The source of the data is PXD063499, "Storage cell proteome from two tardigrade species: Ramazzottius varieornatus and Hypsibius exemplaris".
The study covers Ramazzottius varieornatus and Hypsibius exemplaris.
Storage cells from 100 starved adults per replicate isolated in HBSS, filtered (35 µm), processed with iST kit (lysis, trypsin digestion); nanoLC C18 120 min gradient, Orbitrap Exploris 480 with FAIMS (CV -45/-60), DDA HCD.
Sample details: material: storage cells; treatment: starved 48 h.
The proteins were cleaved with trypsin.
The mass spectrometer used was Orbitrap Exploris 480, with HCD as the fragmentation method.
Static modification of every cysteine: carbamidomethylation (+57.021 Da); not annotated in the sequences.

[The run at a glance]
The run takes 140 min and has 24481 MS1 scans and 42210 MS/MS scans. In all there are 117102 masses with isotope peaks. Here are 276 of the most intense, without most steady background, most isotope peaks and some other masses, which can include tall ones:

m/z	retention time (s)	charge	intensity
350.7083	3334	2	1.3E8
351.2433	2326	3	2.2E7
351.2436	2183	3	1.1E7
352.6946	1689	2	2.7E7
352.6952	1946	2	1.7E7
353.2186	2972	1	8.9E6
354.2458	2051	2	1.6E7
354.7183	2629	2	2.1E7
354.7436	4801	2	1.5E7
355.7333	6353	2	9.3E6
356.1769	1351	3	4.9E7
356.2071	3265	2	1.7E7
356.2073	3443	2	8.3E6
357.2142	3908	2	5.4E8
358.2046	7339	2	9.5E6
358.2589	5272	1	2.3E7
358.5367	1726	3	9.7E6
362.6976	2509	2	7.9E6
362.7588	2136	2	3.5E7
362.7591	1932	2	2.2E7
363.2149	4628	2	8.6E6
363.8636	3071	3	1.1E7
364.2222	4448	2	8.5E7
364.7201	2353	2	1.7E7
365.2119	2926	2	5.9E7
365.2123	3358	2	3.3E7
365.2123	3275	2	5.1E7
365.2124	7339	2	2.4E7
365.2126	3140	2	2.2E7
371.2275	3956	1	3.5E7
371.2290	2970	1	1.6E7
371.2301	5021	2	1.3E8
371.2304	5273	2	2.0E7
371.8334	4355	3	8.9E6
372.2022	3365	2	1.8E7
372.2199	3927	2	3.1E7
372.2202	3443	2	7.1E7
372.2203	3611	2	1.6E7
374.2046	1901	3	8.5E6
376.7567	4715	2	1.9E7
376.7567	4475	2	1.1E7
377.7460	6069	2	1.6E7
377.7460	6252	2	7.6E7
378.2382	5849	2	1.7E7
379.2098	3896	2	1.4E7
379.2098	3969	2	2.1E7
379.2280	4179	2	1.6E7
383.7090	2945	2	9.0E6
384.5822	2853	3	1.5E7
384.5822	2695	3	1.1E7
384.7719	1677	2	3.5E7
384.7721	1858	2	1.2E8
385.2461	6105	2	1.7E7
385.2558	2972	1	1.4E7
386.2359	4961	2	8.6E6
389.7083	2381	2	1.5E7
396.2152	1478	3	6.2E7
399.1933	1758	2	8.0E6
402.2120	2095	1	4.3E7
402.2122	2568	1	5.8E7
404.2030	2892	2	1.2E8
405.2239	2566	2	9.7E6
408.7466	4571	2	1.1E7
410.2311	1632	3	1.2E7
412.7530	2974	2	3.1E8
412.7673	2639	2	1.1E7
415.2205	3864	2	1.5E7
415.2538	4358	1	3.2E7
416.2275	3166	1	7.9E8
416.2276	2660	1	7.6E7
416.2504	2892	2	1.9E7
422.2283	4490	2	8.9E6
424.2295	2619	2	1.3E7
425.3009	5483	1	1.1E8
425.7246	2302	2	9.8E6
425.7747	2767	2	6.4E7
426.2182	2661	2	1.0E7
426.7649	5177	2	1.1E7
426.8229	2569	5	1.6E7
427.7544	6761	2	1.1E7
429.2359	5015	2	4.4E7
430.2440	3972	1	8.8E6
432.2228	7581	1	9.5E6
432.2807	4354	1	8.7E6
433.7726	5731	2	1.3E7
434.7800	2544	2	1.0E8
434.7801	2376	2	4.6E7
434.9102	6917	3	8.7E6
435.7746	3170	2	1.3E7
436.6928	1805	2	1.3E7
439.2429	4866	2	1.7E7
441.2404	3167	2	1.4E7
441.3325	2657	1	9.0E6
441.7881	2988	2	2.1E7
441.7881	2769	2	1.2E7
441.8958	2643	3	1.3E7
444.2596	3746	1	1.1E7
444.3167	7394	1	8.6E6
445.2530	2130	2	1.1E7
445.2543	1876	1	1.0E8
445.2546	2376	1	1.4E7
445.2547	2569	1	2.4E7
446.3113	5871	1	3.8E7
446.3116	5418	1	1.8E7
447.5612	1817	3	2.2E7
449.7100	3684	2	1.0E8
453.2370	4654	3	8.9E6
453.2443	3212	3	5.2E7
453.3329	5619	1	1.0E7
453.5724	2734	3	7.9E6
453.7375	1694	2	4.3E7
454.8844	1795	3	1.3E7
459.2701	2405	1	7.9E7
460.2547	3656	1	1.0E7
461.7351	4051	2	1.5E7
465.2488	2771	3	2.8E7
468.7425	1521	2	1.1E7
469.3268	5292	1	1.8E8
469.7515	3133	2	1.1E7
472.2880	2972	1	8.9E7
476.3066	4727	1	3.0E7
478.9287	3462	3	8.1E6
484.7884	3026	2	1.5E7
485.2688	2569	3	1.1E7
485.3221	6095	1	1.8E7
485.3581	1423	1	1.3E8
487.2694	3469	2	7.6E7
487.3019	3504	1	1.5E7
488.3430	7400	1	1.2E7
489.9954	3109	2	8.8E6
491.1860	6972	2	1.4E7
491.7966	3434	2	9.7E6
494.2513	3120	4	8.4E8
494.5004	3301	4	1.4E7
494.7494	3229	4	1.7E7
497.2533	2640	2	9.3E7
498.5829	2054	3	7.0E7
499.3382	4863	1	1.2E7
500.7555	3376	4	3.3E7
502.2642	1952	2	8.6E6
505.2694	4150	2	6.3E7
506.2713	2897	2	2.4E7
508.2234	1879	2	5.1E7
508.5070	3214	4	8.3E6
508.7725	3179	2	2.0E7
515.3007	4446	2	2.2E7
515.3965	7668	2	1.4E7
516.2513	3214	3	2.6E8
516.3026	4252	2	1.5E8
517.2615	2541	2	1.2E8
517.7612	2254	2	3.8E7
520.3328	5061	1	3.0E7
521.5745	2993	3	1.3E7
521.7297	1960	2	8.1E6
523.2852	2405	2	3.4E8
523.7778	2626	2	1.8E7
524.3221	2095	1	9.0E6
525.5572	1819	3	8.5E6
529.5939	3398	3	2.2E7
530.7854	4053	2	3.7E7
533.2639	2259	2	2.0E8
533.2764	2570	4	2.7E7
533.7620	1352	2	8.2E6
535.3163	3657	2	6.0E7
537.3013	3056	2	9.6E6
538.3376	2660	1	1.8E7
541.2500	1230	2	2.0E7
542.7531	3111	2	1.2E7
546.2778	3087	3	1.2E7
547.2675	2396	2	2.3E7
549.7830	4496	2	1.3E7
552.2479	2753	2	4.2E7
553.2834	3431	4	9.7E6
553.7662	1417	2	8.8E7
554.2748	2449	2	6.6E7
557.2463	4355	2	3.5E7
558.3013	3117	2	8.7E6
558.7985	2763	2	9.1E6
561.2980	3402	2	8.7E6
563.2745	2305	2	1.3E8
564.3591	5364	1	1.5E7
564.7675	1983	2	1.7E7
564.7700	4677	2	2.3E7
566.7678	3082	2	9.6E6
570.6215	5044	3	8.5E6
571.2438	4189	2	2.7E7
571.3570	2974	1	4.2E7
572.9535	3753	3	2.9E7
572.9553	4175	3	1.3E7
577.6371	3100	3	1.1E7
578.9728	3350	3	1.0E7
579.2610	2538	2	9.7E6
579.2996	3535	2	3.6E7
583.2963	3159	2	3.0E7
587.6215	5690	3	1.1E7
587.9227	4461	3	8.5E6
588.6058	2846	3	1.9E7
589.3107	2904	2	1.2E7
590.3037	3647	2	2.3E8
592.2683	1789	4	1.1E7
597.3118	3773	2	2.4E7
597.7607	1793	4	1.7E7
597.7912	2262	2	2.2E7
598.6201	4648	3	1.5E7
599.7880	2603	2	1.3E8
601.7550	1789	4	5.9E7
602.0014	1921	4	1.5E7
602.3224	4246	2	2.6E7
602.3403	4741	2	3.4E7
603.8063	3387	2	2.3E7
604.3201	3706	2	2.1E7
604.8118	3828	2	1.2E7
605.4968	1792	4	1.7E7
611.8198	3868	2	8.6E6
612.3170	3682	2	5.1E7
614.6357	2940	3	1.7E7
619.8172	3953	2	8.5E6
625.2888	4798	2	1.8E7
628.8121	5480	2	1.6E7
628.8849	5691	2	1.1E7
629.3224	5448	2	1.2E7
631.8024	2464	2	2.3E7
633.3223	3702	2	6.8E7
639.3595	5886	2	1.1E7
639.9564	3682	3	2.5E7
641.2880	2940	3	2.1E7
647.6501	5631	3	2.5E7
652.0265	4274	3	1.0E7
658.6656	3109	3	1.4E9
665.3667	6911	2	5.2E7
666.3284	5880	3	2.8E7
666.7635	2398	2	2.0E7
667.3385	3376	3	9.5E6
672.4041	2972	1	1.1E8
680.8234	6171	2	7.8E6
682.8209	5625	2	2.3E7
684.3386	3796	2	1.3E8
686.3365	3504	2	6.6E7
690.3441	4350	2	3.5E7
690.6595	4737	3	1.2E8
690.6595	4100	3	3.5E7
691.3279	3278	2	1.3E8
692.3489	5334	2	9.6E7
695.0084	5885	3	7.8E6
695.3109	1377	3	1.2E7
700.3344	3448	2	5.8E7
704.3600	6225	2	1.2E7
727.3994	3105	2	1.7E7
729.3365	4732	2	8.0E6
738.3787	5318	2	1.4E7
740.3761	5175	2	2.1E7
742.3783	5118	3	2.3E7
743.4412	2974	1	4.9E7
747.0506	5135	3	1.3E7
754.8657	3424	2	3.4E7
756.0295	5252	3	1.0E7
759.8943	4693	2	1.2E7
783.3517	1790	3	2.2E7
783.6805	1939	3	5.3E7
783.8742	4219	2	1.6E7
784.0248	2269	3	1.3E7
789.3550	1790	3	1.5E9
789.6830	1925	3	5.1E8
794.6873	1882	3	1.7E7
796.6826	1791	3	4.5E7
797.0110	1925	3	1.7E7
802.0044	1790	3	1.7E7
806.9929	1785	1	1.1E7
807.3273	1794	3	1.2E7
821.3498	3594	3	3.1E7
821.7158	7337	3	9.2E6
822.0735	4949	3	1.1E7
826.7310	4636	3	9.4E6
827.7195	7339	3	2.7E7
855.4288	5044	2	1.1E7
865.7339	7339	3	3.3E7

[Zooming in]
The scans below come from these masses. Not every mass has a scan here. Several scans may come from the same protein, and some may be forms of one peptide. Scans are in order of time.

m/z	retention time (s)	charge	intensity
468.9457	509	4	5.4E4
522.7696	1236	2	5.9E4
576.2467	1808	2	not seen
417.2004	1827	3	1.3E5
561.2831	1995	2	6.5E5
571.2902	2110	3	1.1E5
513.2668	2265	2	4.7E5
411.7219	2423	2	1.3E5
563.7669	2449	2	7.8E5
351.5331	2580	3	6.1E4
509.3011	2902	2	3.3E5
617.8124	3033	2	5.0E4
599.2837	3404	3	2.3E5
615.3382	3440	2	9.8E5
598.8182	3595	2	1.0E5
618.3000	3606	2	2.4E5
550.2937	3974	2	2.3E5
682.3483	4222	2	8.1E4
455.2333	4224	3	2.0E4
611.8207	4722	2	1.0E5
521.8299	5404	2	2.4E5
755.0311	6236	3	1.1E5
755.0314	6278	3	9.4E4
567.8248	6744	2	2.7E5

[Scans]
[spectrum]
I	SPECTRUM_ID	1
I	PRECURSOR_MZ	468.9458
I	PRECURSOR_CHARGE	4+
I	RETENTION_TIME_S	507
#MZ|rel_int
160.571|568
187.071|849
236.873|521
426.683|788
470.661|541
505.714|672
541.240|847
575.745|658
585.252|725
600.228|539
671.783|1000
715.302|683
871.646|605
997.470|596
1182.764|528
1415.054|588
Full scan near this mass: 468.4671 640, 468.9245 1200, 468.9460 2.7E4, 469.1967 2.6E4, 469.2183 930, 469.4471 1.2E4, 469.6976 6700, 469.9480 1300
Assignments: 715.302 is y(7)+ | 426.683 is y(8)++ +H | 505.714 is y(10)++ +GT | 541.240 is y(11)++ +A | 671.783 is y(14)++ +SSS | 187.071 is b(2)+ +AD | 575.745 is y(12)-H2O++ | 600.228 is b(7)-H2O+
Plausible peptides:
* ADSGAESSSAGTHHDGDSGK (fairly confident)
From: Enoyl-CoA delta isomerase 2, mitochondrial (BV898_16349, A0A9X6RL14)

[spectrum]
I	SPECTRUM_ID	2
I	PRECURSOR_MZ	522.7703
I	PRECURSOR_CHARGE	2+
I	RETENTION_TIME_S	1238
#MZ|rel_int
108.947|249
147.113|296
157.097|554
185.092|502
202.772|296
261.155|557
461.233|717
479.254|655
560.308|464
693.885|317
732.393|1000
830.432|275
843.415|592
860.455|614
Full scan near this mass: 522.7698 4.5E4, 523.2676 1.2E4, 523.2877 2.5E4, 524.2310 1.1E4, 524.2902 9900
Assignments: 147.113 is y(1)+ +K | 461.233 is y(4)+ +AQD | 560.308 is y(5)+ +V | 732.393 is y(7)+ +TA | 860.455 is y(8)+ +Q | 479.254 is y(9)++ +P | 185.092 is b(2)+ +SP | 843.415 is y(8)-NH3+ | 157.097 is a(2)+
Plausible peptides:
* SPQTAVAQDK (confident)
From: PIN domain-containing protein (BV898_00921, A0A1W0XCM6)

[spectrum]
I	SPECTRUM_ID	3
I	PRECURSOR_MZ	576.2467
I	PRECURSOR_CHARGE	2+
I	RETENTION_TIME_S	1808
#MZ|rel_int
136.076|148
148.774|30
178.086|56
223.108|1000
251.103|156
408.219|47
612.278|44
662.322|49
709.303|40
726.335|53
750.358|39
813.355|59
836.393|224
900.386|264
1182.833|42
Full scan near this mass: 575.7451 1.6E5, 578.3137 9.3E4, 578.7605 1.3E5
Assignments: 408.219 is y(3)+ +NFK | 612.278 is y(5)+ +GM(ox) | 726.335 is y(6)+ +N | 813.355 is y(7)+ +S | 900.386 is y(8)+ +S | 251.103 is b(2)+ +SY | 662.322 is y(6)-CH4SO+ | 709.303 is y(6)-NH3+ | 836.393 is y(8)-CH4SO+ | 223.108 is a(2)+ | 136.076 is immonium Y
Plausible peptides:
* SYSSNGM(ox)NFK isolated at M+1 (confident)
From: Osmotin, thaumatin-like protein (BV898_11077, A0A1W0WHU7)

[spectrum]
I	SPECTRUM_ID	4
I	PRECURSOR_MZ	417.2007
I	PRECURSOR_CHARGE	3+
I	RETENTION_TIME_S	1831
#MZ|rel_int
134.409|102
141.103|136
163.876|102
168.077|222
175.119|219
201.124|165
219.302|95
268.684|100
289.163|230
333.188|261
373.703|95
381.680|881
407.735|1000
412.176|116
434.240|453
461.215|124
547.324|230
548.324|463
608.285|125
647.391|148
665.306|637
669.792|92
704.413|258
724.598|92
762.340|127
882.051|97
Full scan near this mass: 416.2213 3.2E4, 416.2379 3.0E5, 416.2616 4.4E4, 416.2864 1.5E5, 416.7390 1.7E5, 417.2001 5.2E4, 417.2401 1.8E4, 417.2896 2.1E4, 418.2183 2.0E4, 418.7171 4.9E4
Assignments: none
Plausible peptides: unknown

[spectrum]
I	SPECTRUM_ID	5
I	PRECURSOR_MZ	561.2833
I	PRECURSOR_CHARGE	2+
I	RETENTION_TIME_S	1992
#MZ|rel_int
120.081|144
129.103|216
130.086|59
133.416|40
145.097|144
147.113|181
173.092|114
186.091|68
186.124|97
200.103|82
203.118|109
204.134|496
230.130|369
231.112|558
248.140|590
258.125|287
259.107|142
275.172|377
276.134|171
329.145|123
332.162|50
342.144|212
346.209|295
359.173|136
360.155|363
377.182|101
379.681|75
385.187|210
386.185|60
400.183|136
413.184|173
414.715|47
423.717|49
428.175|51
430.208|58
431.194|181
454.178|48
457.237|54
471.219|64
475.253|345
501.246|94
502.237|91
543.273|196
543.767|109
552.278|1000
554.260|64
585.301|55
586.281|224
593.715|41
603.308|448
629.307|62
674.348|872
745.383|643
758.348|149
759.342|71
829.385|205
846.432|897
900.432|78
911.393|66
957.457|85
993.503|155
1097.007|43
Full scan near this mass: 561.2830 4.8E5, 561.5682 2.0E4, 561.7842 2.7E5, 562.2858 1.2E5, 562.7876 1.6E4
Assignments: 147.113 is y(1)+ +K | 204.134 is y(2)+ +G | 275.172 is y(3)+ +A | 346.209 is y(4)+ +A | 475.253 is y(5)+ +E | 603.308 is y(6)+ +Q | 674.348 is y(7)+ +A | 745.383 is y(8)+ +A | 846.432 is y(9)+ +T | 423.717 is y(9)++ | 993.503 is y(10)+ +F | 276.134 is b(2)+ +QF | 377.182 is b(3)+ +T | 129.103 is y(1)-H2O+ | 130.086 is y(1)-NH3+ | 186.124 is y(2)-H2O+ | 457.237 is y(5)-H2O+ | 585.301 is y(6)-H2O+ | 586.281 is y(6)-NH3+ | 414.715 is y(9)-H2O++ | 258.125 is b(2)-H2O+ | 259.107 is b(2)-NH3+ | 359.173 is b(3)-H2O+ | 360.155 is b(3)-NH3+ | 430.208 is b(4)-H2O+ | 431.194 is b(4)-NH3+ | 501.246 is b(5)-H2O+ | 629.307 is b(6)-H2O+ | 758.348 is b(7)-H2O+ | 829.385 is b(8)-H2O+ | 248.140 is a(2)+ | 552.278 is precursor-H2O++ | 145.097 is int. TA-CO | 173.092 is int. TA | 200.103 is int. AQ | 329.145 is int. AQE | 400.183 is int. AAQE | 120.081 is immonium F
Plausible peptides:
* QFTAAQEAAGK (confident)
From: Muscle-specific protein 20 (BV898_16766, A0A9X6RLF1)

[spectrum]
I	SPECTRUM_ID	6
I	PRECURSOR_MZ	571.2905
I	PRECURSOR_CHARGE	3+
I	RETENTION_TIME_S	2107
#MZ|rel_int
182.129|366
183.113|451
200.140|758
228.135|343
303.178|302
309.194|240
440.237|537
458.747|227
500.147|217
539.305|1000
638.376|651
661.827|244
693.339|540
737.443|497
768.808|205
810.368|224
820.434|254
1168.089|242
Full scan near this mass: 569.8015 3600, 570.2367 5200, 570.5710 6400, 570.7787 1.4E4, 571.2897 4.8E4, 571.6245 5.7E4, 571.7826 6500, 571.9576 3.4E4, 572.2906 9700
Assignments: 303.178 is y(2)+ +QR | 440.237 is y(3)+ +H | 539.305 is y(4)+ +V | 638.376 is y(5)+ +V | 737.443 is y(6)+ +V | 693.339 is y(13)++ | 228.135 is b(2)+ +QV | 309.194 is b(3)-H2O+ | 810.368 is b(9)-H2O+ | 200.140 is a(2)+
Plausible peptides:
* QVVTGGNDGM(ox)VVVHQR (fairly confident)
From: Pre-mRNA-processing factor 19 (BV898_00972, A0A1W0XCT3)

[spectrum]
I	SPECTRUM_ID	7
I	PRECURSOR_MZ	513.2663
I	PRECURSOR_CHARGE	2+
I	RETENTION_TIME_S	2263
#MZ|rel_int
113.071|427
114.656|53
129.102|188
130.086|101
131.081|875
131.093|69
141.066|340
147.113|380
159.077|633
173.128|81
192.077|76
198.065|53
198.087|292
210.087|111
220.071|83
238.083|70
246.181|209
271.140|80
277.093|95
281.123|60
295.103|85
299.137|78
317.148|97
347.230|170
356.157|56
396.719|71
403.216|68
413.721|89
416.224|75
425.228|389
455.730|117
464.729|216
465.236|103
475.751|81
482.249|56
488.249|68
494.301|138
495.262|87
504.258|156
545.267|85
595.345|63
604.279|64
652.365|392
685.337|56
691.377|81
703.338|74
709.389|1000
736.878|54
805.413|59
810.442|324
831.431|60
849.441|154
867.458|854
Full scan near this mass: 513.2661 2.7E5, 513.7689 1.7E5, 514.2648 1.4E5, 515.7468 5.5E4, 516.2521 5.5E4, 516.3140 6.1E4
Assignments: 147.113 is y(1)+ +K | 246.181 is y(2)+ +V | 347.230 is y(3)+ +T | 494.301 is y(4)+ +F | 595.345 is y(5)+ +T | 652.365 is y(6)+ +G | 709.389 is y(7)+ +G | 810.442 is y(8)+ +T | 867.458 is y(9)+ +G | 159.077 is b(2)+ +GT | 317.148 is b(4)+ +GT | 129.102 is y(1)-H2O+ | 130.086 is y(1)-NH3+ | 691.377 is y(7)-H2O+ | 396.719 is y(8)-H2O++ | 849.441 is y(9)-H2O+ | 425.228 is y(9)-H2O++ | 475.751 is y(10)-H2O++ | 141.066 is b(2)-H2O+ | 198.087 is b(3)-H2O+ | 299.137 is b(4)-H2O+ | 356.157 is b(5)-H2O+ | 131.081 is a(2)+ | 504.258 is precursor-H2O++
Plausible peptides:
* GTGTGGTFTVK (confident)
From: Osmotin, thaumatin-like protein (BV898_11077, A0A1W0WHU7)

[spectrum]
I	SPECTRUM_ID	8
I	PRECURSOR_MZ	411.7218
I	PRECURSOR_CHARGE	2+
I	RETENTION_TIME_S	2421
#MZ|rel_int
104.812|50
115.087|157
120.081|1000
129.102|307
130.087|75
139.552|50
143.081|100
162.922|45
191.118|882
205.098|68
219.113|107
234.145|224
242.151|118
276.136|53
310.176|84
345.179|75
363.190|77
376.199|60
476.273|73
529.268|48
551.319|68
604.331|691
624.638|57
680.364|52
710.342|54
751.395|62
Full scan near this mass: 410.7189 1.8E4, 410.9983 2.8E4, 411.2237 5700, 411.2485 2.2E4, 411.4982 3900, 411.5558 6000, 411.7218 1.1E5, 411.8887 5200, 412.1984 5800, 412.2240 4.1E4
Assignments: 234.145 is y(2)+ +SK | 363.190 is y(3)+ +E | 476.273 is y(4)+ +I | 604.331 is y(6)+ +GA | 751.395 is y(7)+ +F | 376.199 is y(7)++ | 219.113 is b(2)+ +AF | 276.136 is b(3)+ +G | 129.102 is y(1)-H2O+ | 130.087 is y(1)-NH3+ | 345.179 is y(3)-H2O+ | 191.118 is a(2)+ | 205.098 is int. FG | 242.151 is int. GAI | 120.081 is immonium F
Plausible peptides:
* AFGAIESK (fairly confident)
From: Vinculin (BV898_04810, A0A1W0X1J7)

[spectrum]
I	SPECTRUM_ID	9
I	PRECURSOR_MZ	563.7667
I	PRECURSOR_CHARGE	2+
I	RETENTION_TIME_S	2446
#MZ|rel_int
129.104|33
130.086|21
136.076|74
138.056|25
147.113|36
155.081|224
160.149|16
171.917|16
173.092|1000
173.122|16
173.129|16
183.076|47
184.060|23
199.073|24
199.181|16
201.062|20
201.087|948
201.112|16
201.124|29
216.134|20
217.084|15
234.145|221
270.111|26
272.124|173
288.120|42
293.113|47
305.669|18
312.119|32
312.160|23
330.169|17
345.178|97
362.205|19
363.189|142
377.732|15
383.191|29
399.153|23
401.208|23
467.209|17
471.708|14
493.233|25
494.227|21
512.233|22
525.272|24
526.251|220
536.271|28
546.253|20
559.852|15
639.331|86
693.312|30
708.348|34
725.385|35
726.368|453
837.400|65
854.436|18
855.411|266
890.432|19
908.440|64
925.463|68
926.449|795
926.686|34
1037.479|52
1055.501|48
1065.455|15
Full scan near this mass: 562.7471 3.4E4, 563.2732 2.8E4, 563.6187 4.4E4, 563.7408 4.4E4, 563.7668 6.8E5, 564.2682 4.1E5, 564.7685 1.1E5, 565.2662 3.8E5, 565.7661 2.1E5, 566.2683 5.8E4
Assignments: none
Plausible peptides: none found

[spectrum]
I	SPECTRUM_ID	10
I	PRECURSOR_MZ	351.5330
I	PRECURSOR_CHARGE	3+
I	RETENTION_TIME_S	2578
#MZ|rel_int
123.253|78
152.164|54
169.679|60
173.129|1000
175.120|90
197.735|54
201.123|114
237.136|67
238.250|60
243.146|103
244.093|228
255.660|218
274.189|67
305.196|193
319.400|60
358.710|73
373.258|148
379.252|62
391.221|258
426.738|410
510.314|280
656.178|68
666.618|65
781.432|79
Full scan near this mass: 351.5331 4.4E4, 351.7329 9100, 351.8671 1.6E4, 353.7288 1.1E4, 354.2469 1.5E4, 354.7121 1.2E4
Assignments: 175.120 is y(1)+ +R | 274.189 is y(2)+ +V | 373.258 is y(3)+ +V | 510.314 is y(4)+ +H | 255.660 is y(4)++ | 305.196 is y(5)++ +V | 781.432 is y(7)+ +GD | 391.221 is y(7)++ | 426.738 is y(8)++ +A | 201.123 is b(2)+ +SI | 173.129 is a(2)+ | 237.136 is int. VH | 244.093 is int. AGD
Plausible peptides:
* SIAGDVHVVR (tentative)
* SLAGDVHVVR (tentative)
Leucine and isoleucine cannot be told apart here.
From: Vacuolar protein sorting-associated protein 29 (BV898_16354, A0A9X6NFP7)

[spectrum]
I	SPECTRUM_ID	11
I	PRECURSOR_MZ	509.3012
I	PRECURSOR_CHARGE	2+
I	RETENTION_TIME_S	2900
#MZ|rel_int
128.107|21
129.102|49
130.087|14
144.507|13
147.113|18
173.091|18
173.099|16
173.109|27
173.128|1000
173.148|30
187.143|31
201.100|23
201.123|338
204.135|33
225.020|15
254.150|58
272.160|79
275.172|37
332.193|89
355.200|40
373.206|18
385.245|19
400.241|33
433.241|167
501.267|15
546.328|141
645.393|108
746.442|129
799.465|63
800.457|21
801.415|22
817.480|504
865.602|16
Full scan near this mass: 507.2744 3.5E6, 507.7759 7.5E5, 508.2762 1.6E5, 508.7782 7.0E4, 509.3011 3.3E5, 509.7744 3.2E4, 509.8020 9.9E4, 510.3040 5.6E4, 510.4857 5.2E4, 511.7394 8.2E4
Assignments: 147.113 is y(1)+ +K | 204.135 is y(2)+ +G | 275.172 is y(3)+ +A | 332.193 is y(4)+ +G | 433.241 is y(5)+ +T | 546.328 is y(6)+ +I | 645.393 is y(7)+ +V | 746.442 is y(8)+ +T | 817.480 is y(9)+ +A | 201.123 is b(2)+ +TV | 272.160 is b(3)+ +A | 373.206 is b(4)+ +T | 129.102 is y(1)-H2O+ | 130.087 is y(1)-NH3+ | 799.465 is y(9)-H2O+ | 800.457 is y(9)-NH3+ | 400.241 is y(9)-H2O++ | 254.150 is b(3)-H2O+ | 355.200 is b(4)-H2O+ | 173.128 is a(2)+ | 173.091 is int. AT | 385.245 is int. ATVI
Plausible peptides:
* TVATVITGAGK (confident)
From: Enoyl-CoA delta isomerase 2, mitochondrial (BV898_16349, A0A9X6RL14)

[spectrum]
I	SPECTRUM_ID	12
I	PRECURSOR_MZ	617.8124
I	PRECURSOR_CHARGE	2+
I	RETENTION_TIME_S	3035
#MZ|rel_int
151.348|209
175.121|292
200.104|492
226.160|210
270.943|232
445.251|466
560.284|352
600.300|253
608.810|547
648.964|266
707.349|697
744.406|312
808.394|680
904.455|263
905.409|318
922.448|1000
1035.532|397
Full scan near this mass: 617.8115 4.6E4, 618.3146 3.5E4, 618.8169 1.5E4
Assignments: 175.121 is y(1)+ +R | 445.251 is y(4)+ +AQA | 560.284 is y(5)+ +D | 707.349 is y(6)+ +F | 808.394 is y(7)+ +T | 922.448 is y(8)+ +N | 1035.532 is y(9)+ +L | 200.104 is b(2)+ +QA | 905.409 is y(8)-NH3+ | 608.810 is precursor-H2O++
Plausible peptides:
* QALNTFDAQAR (confident)
From: Cleavage and polyadenylation specificity factor subunit 6 (BV898_07199, A0A1W0WU89)

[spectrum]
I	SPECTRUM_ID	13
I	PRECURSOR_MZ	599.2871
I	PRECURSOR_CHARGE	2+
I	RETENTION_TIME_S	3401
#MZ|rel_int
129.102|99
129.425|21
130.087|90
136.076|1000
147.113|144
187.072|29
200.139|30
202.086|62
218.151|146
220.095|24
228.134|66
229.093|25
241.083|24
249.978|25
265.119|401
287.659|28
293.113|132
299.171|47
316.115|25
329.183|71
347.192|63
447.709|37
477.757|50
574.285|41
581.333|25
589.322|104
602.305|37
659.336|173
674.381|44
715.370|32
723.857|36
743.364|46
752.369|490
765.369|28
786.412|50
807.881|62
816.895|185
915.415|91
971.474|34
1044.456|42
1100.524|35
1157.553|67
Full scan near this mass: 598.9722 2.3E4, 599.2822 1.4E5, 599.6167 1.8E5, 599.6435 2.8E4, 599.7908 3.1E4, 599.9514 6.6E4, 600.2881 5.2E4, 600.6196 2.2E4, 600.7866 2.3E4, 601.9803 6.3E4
Assignments: none
Plausible peptides: unidentified

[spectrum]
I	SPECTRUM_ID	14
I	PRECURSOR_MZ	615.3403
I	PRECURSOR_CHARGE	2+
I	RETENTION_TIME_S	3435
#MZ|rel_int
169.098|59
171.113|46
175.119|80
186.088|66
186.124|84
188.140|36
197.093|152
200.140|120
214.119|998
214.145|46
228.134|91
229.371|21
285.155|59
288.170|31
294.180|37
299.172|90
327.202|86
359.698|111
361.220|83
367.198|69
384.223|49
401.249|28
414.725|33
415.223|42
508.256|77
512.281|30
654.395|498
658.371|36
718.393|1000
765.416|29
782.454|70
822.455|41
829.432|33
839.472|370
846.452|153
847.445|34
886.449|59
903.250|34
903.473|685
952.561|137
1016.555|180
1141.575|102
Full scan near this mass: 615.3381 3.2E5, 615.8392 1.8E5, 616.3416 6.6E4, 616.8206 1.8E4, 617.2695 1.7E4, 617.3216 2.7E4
Assignments: 175.119 is y(1)+ +R | 361.220 is y(3)+ +SV | 508.256 is y(4)+ +M(ox) | 718.393 is y(6)+ +PI | 359.698 is y(6)++ | 846.452 is y(7)+ +Q | 903.473 is y(8)+ +G | 1016.555 is y(9)+ +I | 214.119 is b(2)+ +VN | 327.202 is b(3)+ +I | 384.223 is b(4)+ +G | 512.281 is b(5)+ +Q | 654.395 is y(6)-CH4SO+ | 782.454 is y(7)-CH4SO+ | 829.432 is y(7)-NH3+ | 414.725 is y(7)-H2O++ | 839.472 is y(8)-CH4SO+ | 886.449 is y(8)-NH3+ | 952.561 is y(9)-CH4SO+ | 197.093 is b(2)-NH3+ | 367.198 is b(4)-NH3+ | 186.124 is a(2)+ | 171.113 is int. IG | 186.088 is int. GQ | 200.140 is int. NI-CO | 228.134 is int. NI | 285.155 is int. NIG | 299.172 is int. IGQ
Plausible peptides:
* VNIGQPIM(ox)SVR (confident)
From: Large ribosomal subunit protein uL16 (RvY_01600-1, A0A1D1UKC5, Ramazzottius varieornatus)

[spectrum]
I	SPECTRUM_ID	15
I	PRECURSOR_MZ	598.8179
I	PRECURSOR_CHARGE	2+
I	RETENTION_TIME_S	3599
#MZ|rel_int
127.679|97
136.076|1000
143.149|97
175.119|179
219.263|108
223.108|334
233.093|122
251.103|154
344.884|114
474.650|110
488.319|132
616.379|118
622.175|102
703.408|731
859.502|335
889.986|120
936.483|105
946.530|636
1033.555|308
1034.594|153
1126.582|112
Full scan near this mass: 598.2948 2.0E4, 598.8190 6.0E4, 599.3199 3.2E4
Assignments: 175.119 is y(1)+ +R | 488.319 is y(4)+ +LSL | 616.379 is y(5)+ +Q | 703.408 is y(6)+ +S | 859.502 is y(8)+ +GV | 946.530 is y(9)+ +S | 1033.555 is y(10)+ +S | 251.103 is b(2)+ +YS | 233.093 is b(2)-H2O+ | 223.108 is a(2)+ | 136.076 is immonium Y
Plausible peptides:
* YSSGVSQLSLR (confident)
From: Bifunctional purine biosynthesis protein ATIC (BV898_04628, A0A1W0X1R4)

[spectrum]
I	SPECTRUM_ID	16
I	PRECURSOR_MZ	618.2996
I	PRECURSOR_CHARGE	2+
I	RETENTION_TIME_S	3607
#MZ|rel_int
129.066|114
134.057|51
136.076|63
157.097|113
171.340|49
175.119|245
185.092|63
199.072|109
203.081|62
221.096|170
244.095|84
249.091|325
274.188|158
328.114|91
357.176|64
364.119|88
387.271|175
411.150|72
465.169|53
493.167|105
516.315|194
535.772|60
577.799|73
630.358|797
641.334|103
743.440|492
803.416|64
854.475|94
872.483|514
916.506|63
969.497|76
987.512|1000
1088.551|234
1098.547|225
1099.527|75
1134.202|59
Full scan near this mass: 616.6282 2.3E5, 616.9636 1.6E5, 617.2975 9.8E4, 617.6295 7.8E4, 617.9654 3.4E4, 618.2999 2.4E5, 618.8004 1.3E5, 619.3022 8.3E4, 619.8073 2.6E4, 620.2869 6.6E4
Assignments: 175.119 is y(1)+ +R | 274.188 is y(2)+ +V | 387.271 is y(3)+ +I | 516.315 is y(4)+ +E | 630.358 is y(5)+ +N | 743.440 is y(6)+ +I | 872.483 is y(7)+ +E | 987.512 is y(8)+ +D | 1088.551 is y(9)+ +T | 249.091 is b(2)+ +M(ox)T | 364.119 is b(3)+ +D | 854.475 is y(7)-H2O+ | 969.497 is y(8)-H2O+ | 535.772 is y(9)-H2O++ | 185.092 is b(2)-CH4SO+ | 221.096 is a(2)+ | 244.095 is int. NE | 357.176 is int. EIN
Plausible peptides:
* M(ox)TDEINEIVR (confident)
From: Vinculin (BV898_04810, A0A1W0X1J7)

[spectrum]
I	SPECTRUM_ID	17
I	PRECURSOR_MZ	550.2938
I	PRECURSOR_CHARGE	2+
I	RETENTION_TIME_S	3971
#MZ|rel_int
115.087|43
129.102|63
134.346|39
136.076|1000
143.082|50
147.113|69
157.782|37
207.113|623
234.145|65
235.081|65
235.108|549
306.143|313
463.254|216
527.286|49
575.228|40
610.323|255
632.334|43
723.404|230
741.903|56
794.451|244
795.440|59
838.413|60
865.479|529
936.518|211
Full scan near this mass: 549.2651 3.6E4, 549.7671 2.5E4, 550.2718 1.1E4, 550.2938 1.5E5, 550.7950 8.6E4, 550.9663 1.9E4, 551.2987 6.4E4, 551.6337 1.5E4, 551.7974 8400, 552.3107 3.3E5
Assignments: 147.113 is y(1)+ +K | 234.145 is y(2)+ +S | 463.254 is y(5)+ +SAA | 610.323 is y(6)+ +F | 723.404 is y(7)+ +L | 794.451 is y(8)+ +A | 865.479 is y(9)+ +A | 936.518 is y(10)+ +A | 235.108 is b(2)+ +YA | 306.143 is b(3)+ +A | 129.102 is y(1)-H2O+ | 207.113 is a(2)+ | 115.087 is int. AA-CO | 143.082 is int. AA | 136.076 is immonium Y
Plausible peptides:
* YAAALFSAASK (confident)
From: Oligomycin sensitivity conferral protein (BV898_04450, A0A1W0X254)

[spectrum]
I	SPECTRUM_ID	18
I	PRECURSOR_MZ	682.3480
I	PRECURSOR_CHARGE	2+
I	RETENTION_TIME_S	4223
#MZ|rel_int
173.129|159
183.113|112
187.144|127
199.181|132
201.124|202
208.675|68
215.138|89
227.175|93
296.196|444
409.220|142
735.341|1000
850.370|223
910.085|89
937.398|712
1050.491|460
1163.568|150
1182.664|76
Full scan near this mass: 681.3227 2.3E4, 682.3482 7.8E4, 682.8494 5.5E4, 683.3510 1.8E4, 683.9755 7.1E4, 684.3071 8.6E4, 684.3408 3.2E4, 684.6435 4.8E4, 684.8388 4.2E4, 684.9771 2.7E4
Assignments: 409.220 is y(3)+ +YAR | 735.341 is y(6)+ +PND | 850.370 is y(7)+ +D | 937.398 is y(8)+ +S | 1050.491 is y(9)+ +L | 1163.568 is y(10)+ +I | 201.124 is b(2)+ +VT | 183.113 is b(2)-H2O+ | 296.196 is b(3)-H2O+ | 173.129 is a(2)+ | 187.144 is int. TI-CO | 199.181 is int. IL-CO | 215.138 is int. TI | 227.175 is int. IL
Plausible peptides:
* VTILSDPNDYAR (confident)
From: Bifunctional purine biosynthesis protein ATIC (BV898_04628, A0A1W0X1R4)

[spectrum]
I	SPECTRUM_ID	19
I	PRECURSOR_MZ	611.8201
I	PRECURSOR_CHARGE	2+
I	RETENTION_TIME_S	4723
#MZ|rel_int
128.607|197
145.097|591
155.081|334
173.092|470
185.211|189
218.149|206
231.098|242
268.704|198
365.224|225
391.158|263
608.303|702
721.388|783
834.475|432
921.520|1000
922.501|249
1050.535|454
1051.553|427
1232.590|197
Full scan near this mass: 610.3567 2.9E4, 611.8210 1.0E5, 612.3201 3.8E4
Assignments: 218.149 is y(2)+ +AK | 365.224 is y(3)+ +F | 608.303 is y(5)+ +NE | 721.388 is y(6)+ +I | 834.475 is y(7)+ +L | 921.520 is y(8)+ +S | 1050.535 is y(9)+ +E | 173.092 is b(2)+ +AT | 155.081 is b(2)-H2O+ | 145.097 is a(2)+ | 231.098 is int. TE
Plausible peptides:
* ATESLINEFAK (confident)
From: Leukocyte elastase inhibitor C (BV898_14847, A0A9X6NCR0)

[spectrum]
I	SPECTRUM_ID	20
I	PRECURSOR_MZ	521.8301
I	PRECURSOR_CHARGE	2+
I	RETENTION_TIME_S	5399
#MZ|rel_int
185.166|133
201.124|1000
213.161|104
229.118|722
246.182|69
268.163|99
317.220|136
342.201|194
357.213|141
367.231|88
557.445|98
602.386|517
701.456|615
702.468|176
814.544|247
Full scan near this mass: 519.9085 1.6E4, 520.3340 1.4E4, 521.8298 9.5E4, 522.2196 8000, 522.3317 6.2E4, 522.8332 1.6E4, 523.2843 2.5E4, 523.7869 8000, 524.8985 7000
Assignments: 246.182 is y(2)+ +VK | 317.220 is y(3)+ +A | 602.386 is y(6)+ +ATI | 701.456 is y(7)+ +V | 814.544 is y(8)+ +L | 229.118 is b(2)+ +DL | 342.201 is b(3)+ +L | 201.124 is a(2)+ | 185.166 is int. LV-CO | 213.161 is int. LV | 357.213 is int. ATIA
Plausible peptides:
* DLLVATIAVK (confident)
From: Bifunctional purine biosynthesis protein ATIC (BV898_04628, A0A1W0X1R4)

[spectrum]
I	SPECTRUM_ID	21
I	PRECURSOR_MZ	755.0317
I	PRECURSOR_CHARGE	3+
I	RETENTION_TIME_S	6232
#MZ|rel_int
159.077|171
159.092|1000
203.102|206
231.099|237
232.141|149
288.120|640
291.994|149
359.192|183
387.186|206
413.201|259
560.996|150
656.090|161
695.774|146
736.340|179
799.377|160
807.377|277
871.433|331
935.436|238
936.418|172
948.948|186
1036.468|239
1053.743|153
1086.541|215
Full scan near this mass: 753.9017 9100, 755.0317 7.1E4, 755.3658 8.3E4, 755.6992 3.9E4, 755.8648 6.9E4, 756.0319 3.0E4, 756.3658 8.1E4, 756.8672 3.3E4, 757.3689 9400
Assignments: 232.141 is y(2)+ +GR | 736.340 is y(6)+ | 807.377 is y(7)+ +A | 935.436 is y(9)+ +GA | 1036.468 is y(10)+ +T | 231.099 is b(2)+ +TE | 288.120 is b(3)+ +G | 387.186 is b(4)+ +V | 799.377 is b(8)+ | 871.433 is y(9)-CH4SO+ | 203.102 is a(2)+ | 359.192 is a(4)+ | 159.077 is int. TG
Plausible peptides:
* TEGVPVTDVSEITGAAEM(ox)LDGR (fairly confident)
From: Bifunctional purine biosynthesis protein ATIC (BV898_04628, A0A1W0X1R4)

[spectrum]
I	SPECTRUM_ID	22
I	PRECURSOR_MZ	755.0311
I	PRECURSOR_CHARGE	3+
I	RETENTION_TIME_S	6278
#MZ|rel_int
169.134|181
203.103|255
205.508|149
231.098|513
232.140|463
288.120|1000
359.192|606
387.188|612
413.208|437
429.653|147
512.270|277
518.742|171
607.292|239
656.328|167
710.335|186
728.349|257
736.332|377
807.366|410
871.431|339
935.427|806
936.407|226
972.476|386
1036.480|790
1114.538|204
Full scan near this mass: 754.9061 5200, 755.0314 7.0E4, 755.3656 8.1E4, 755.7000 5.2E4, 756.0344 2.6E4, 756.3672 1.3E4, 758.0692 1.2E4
Same precursor as scan 21. Recurring here: scan 21's b(2)+, b(3)+, b(4)+, y(2)+, y(6)+, y(7)+, y(9)+ and y(10)+.
Assignments: 232.140 is y(2)+ +GR | 607.292 is y(5)+ +M(ox)LD | 736.332 is y(6)+ +E | 807.366 is y(7)+ +A | 935.427 is y(9)+ +GA | 1036.480 is y(10)+ +T | 518.742 is y(10)++ | 231.098 is b(2)+ +TE | 288.120 is b(3)+ +G | 387.188 is b(4)+ +V | 1114.538 is b(11)+ | 871.431 is y(9)-CH4SO+ | 972.476 is y(10)-CH4SO+ | 203.103 is a(2)+ | 359.192 is a(4)+ | 413.208 is int. PVTD | 512.270 is int. PVTDV
Plausible peptides:
* TEGVPVTDVSEITGAAEM(ox)LDGR (fairly confident)
From: Bifunctional purine biosynthesis protein ATIC (BV898_04628, A0A1W0X1R4)

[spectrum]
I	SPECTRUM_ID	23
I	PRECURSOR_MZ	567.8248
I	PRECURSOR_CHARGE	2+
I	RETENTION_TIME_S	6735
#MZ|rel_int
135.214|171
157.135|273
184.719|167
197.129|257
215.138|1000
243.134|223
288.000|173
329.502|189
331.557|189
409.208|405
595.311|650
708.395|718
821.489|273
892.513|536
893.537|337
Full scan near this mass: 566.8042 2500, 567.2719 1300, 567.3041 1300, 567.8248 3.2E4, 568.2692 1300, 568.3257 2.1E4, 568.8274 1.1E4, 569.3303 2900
Assignments: 409.208 is y(3)+ +FDK | 595.311 is y(5)+ +SV | 708.395 is y(6)+ +L | 821.489 is y(7)+ +L | 892.513 is y(8)+ +A | 243.134 is b(2)+ +EI | 215.138 is a(2)+
Plausible peptides:
* EIALLSVFDK (confident)
From: Bifunctional purine biosynthesis protein ATIC (BV898_04628, A0A1W0X1R4)

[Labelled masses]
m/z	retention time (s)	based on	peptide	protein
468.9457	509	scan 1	ADSGAESSSAGTHHDGDSGK	Enoyl-CoA delta isomerase 2, mitochondrial (A0A9X6RL14)
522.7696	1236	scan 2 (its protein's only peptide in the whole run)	SPQTAVAQDK	PIN domain-containing protein (A0A1W0XCM6) (rests on one peptide)
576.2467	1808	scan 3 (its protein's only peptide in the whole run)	SYSSNGM(ox)NFK isolated at M+1	Osmotin, thaumatin-like protein (A0A1W0WHU7) (rests on one peptide)
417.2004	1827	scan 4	not assigned	-
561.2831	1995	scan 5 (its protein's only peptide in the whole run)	QFTAAQEAAGK	Muscle-specific protein 20 (A0A9X6RLF1) (rests on one peptide)
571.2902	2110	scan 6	QVVTGGNDGM(ox)VVVHQR	Pre-mRNA-processing factor 19 (A0A1W0XCT3)
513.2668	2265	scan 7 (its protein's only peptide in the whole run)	GTGTGGTFTVK	Osmotin, thaumatin-like protein (A0A1W0WHU7) (rests on one peptide)
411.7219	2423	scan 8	AFGAIESK	Vinculin (A0A1W0X1J7)
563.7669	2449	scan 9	not assigned	-
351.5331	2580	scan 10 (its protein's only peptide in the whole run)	SIAGDVHVVR (I or L uncertain)	Vacuolar protein sorting-associated protein 29 (A0A9X6NFP7) (rests on one peptide)
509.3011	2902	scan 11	TVATVITGAGK	Enoyl-CoA delta isomerase 2, mitochondrial (A0A9X6RL14)
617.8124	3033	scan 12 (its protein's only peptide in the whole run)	QALNTFDAQAR	Cleavage and polyadenylation specificity factor subunit 6 (A0A1W0WU89) (rests on one peptide)
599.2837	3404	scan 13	not assigned	-
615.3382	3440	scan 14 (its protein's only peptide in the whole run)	VNIGQPIM(ox)SVR	Large ribosomal subunit protein uL16 (A0A1D1UKC5) (rests on one peptide)
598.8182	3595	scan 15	YSSGVSQLSLR	Bifunctional purine biosynthesis protein ATIC (A0A1W0X1R4)
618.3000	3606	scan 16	M(ox)TDEINEIVR	Vinculin (A0A1W0X1J7)
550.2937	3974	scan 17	YAAALFSAASK	Oligomycin sensitivity conferral protein (A0A1W0X254)
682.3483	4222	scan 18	VTILSDPNDYAR	Bifunctional purine biosynthesis protein ATIC (A0A1W0X1R4)
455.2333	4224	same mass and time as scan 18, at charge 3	VTILSDPNDYAR	Bifunctional purine biosynthesis protein ATIC (A0A1W0X1R4)
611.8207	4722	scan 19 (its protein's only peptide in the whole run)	ATESLINEFAK	Leukocyte elastase inhibitor C (A0A9X6NCR0) (rests on one peptide)
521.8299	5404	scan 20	DLLVATIAVK	Bifunctional purine biosynthesis protein ATIC (A0A1W0X1R4)
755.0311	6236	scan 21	TEGVPVTDVSEITGAAEM(ox)LDGR	Bifunctional purine biosynthesis protein ATIC (A0A1W0X1R4)
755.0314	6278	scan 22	TEGVPVTDVSEITGAAEM(ox)LDGR	Bifunctional purine biosynthesis protein ATIC (A0A1W0X1R4)
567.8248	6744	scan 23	EIALLSVFDK	Bifunctional purine biosynthesis protein ATIC (A0A1W0X1R4)

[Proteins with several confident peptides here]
- Scans 1 and 11: 2 peptides of Enoyl-CoA delta isomerase 2, mitochondrial (BV898_16349, A0A9X6RL14). These scans cover residues 113-132 and 178-188 of its 387 residues.
- Scans 3 and 7: 2 peptides of Osmotin, thaumatin-like protein (BV898_11077, A0A1W0WHU7). These scans cover residues 64-73 and 142-152 of its 155 residues.
- Scans 8 and 16: 2 peptides of Vinculin (BV898_04810, A0A1W0X1J7). These scans cover residues 236-245 and 268-275 of its 1004 residues.
- Scans 15, 18, 20, 21, 22 and 23: 5 peptides of Bifunctional purine biosynthesis protein ATIC (BV898_04628, A0A1W0X1R4). These scans cover residues 59-68, 97-118, 195-206, 250-260 and 470-479 of its 645 residues.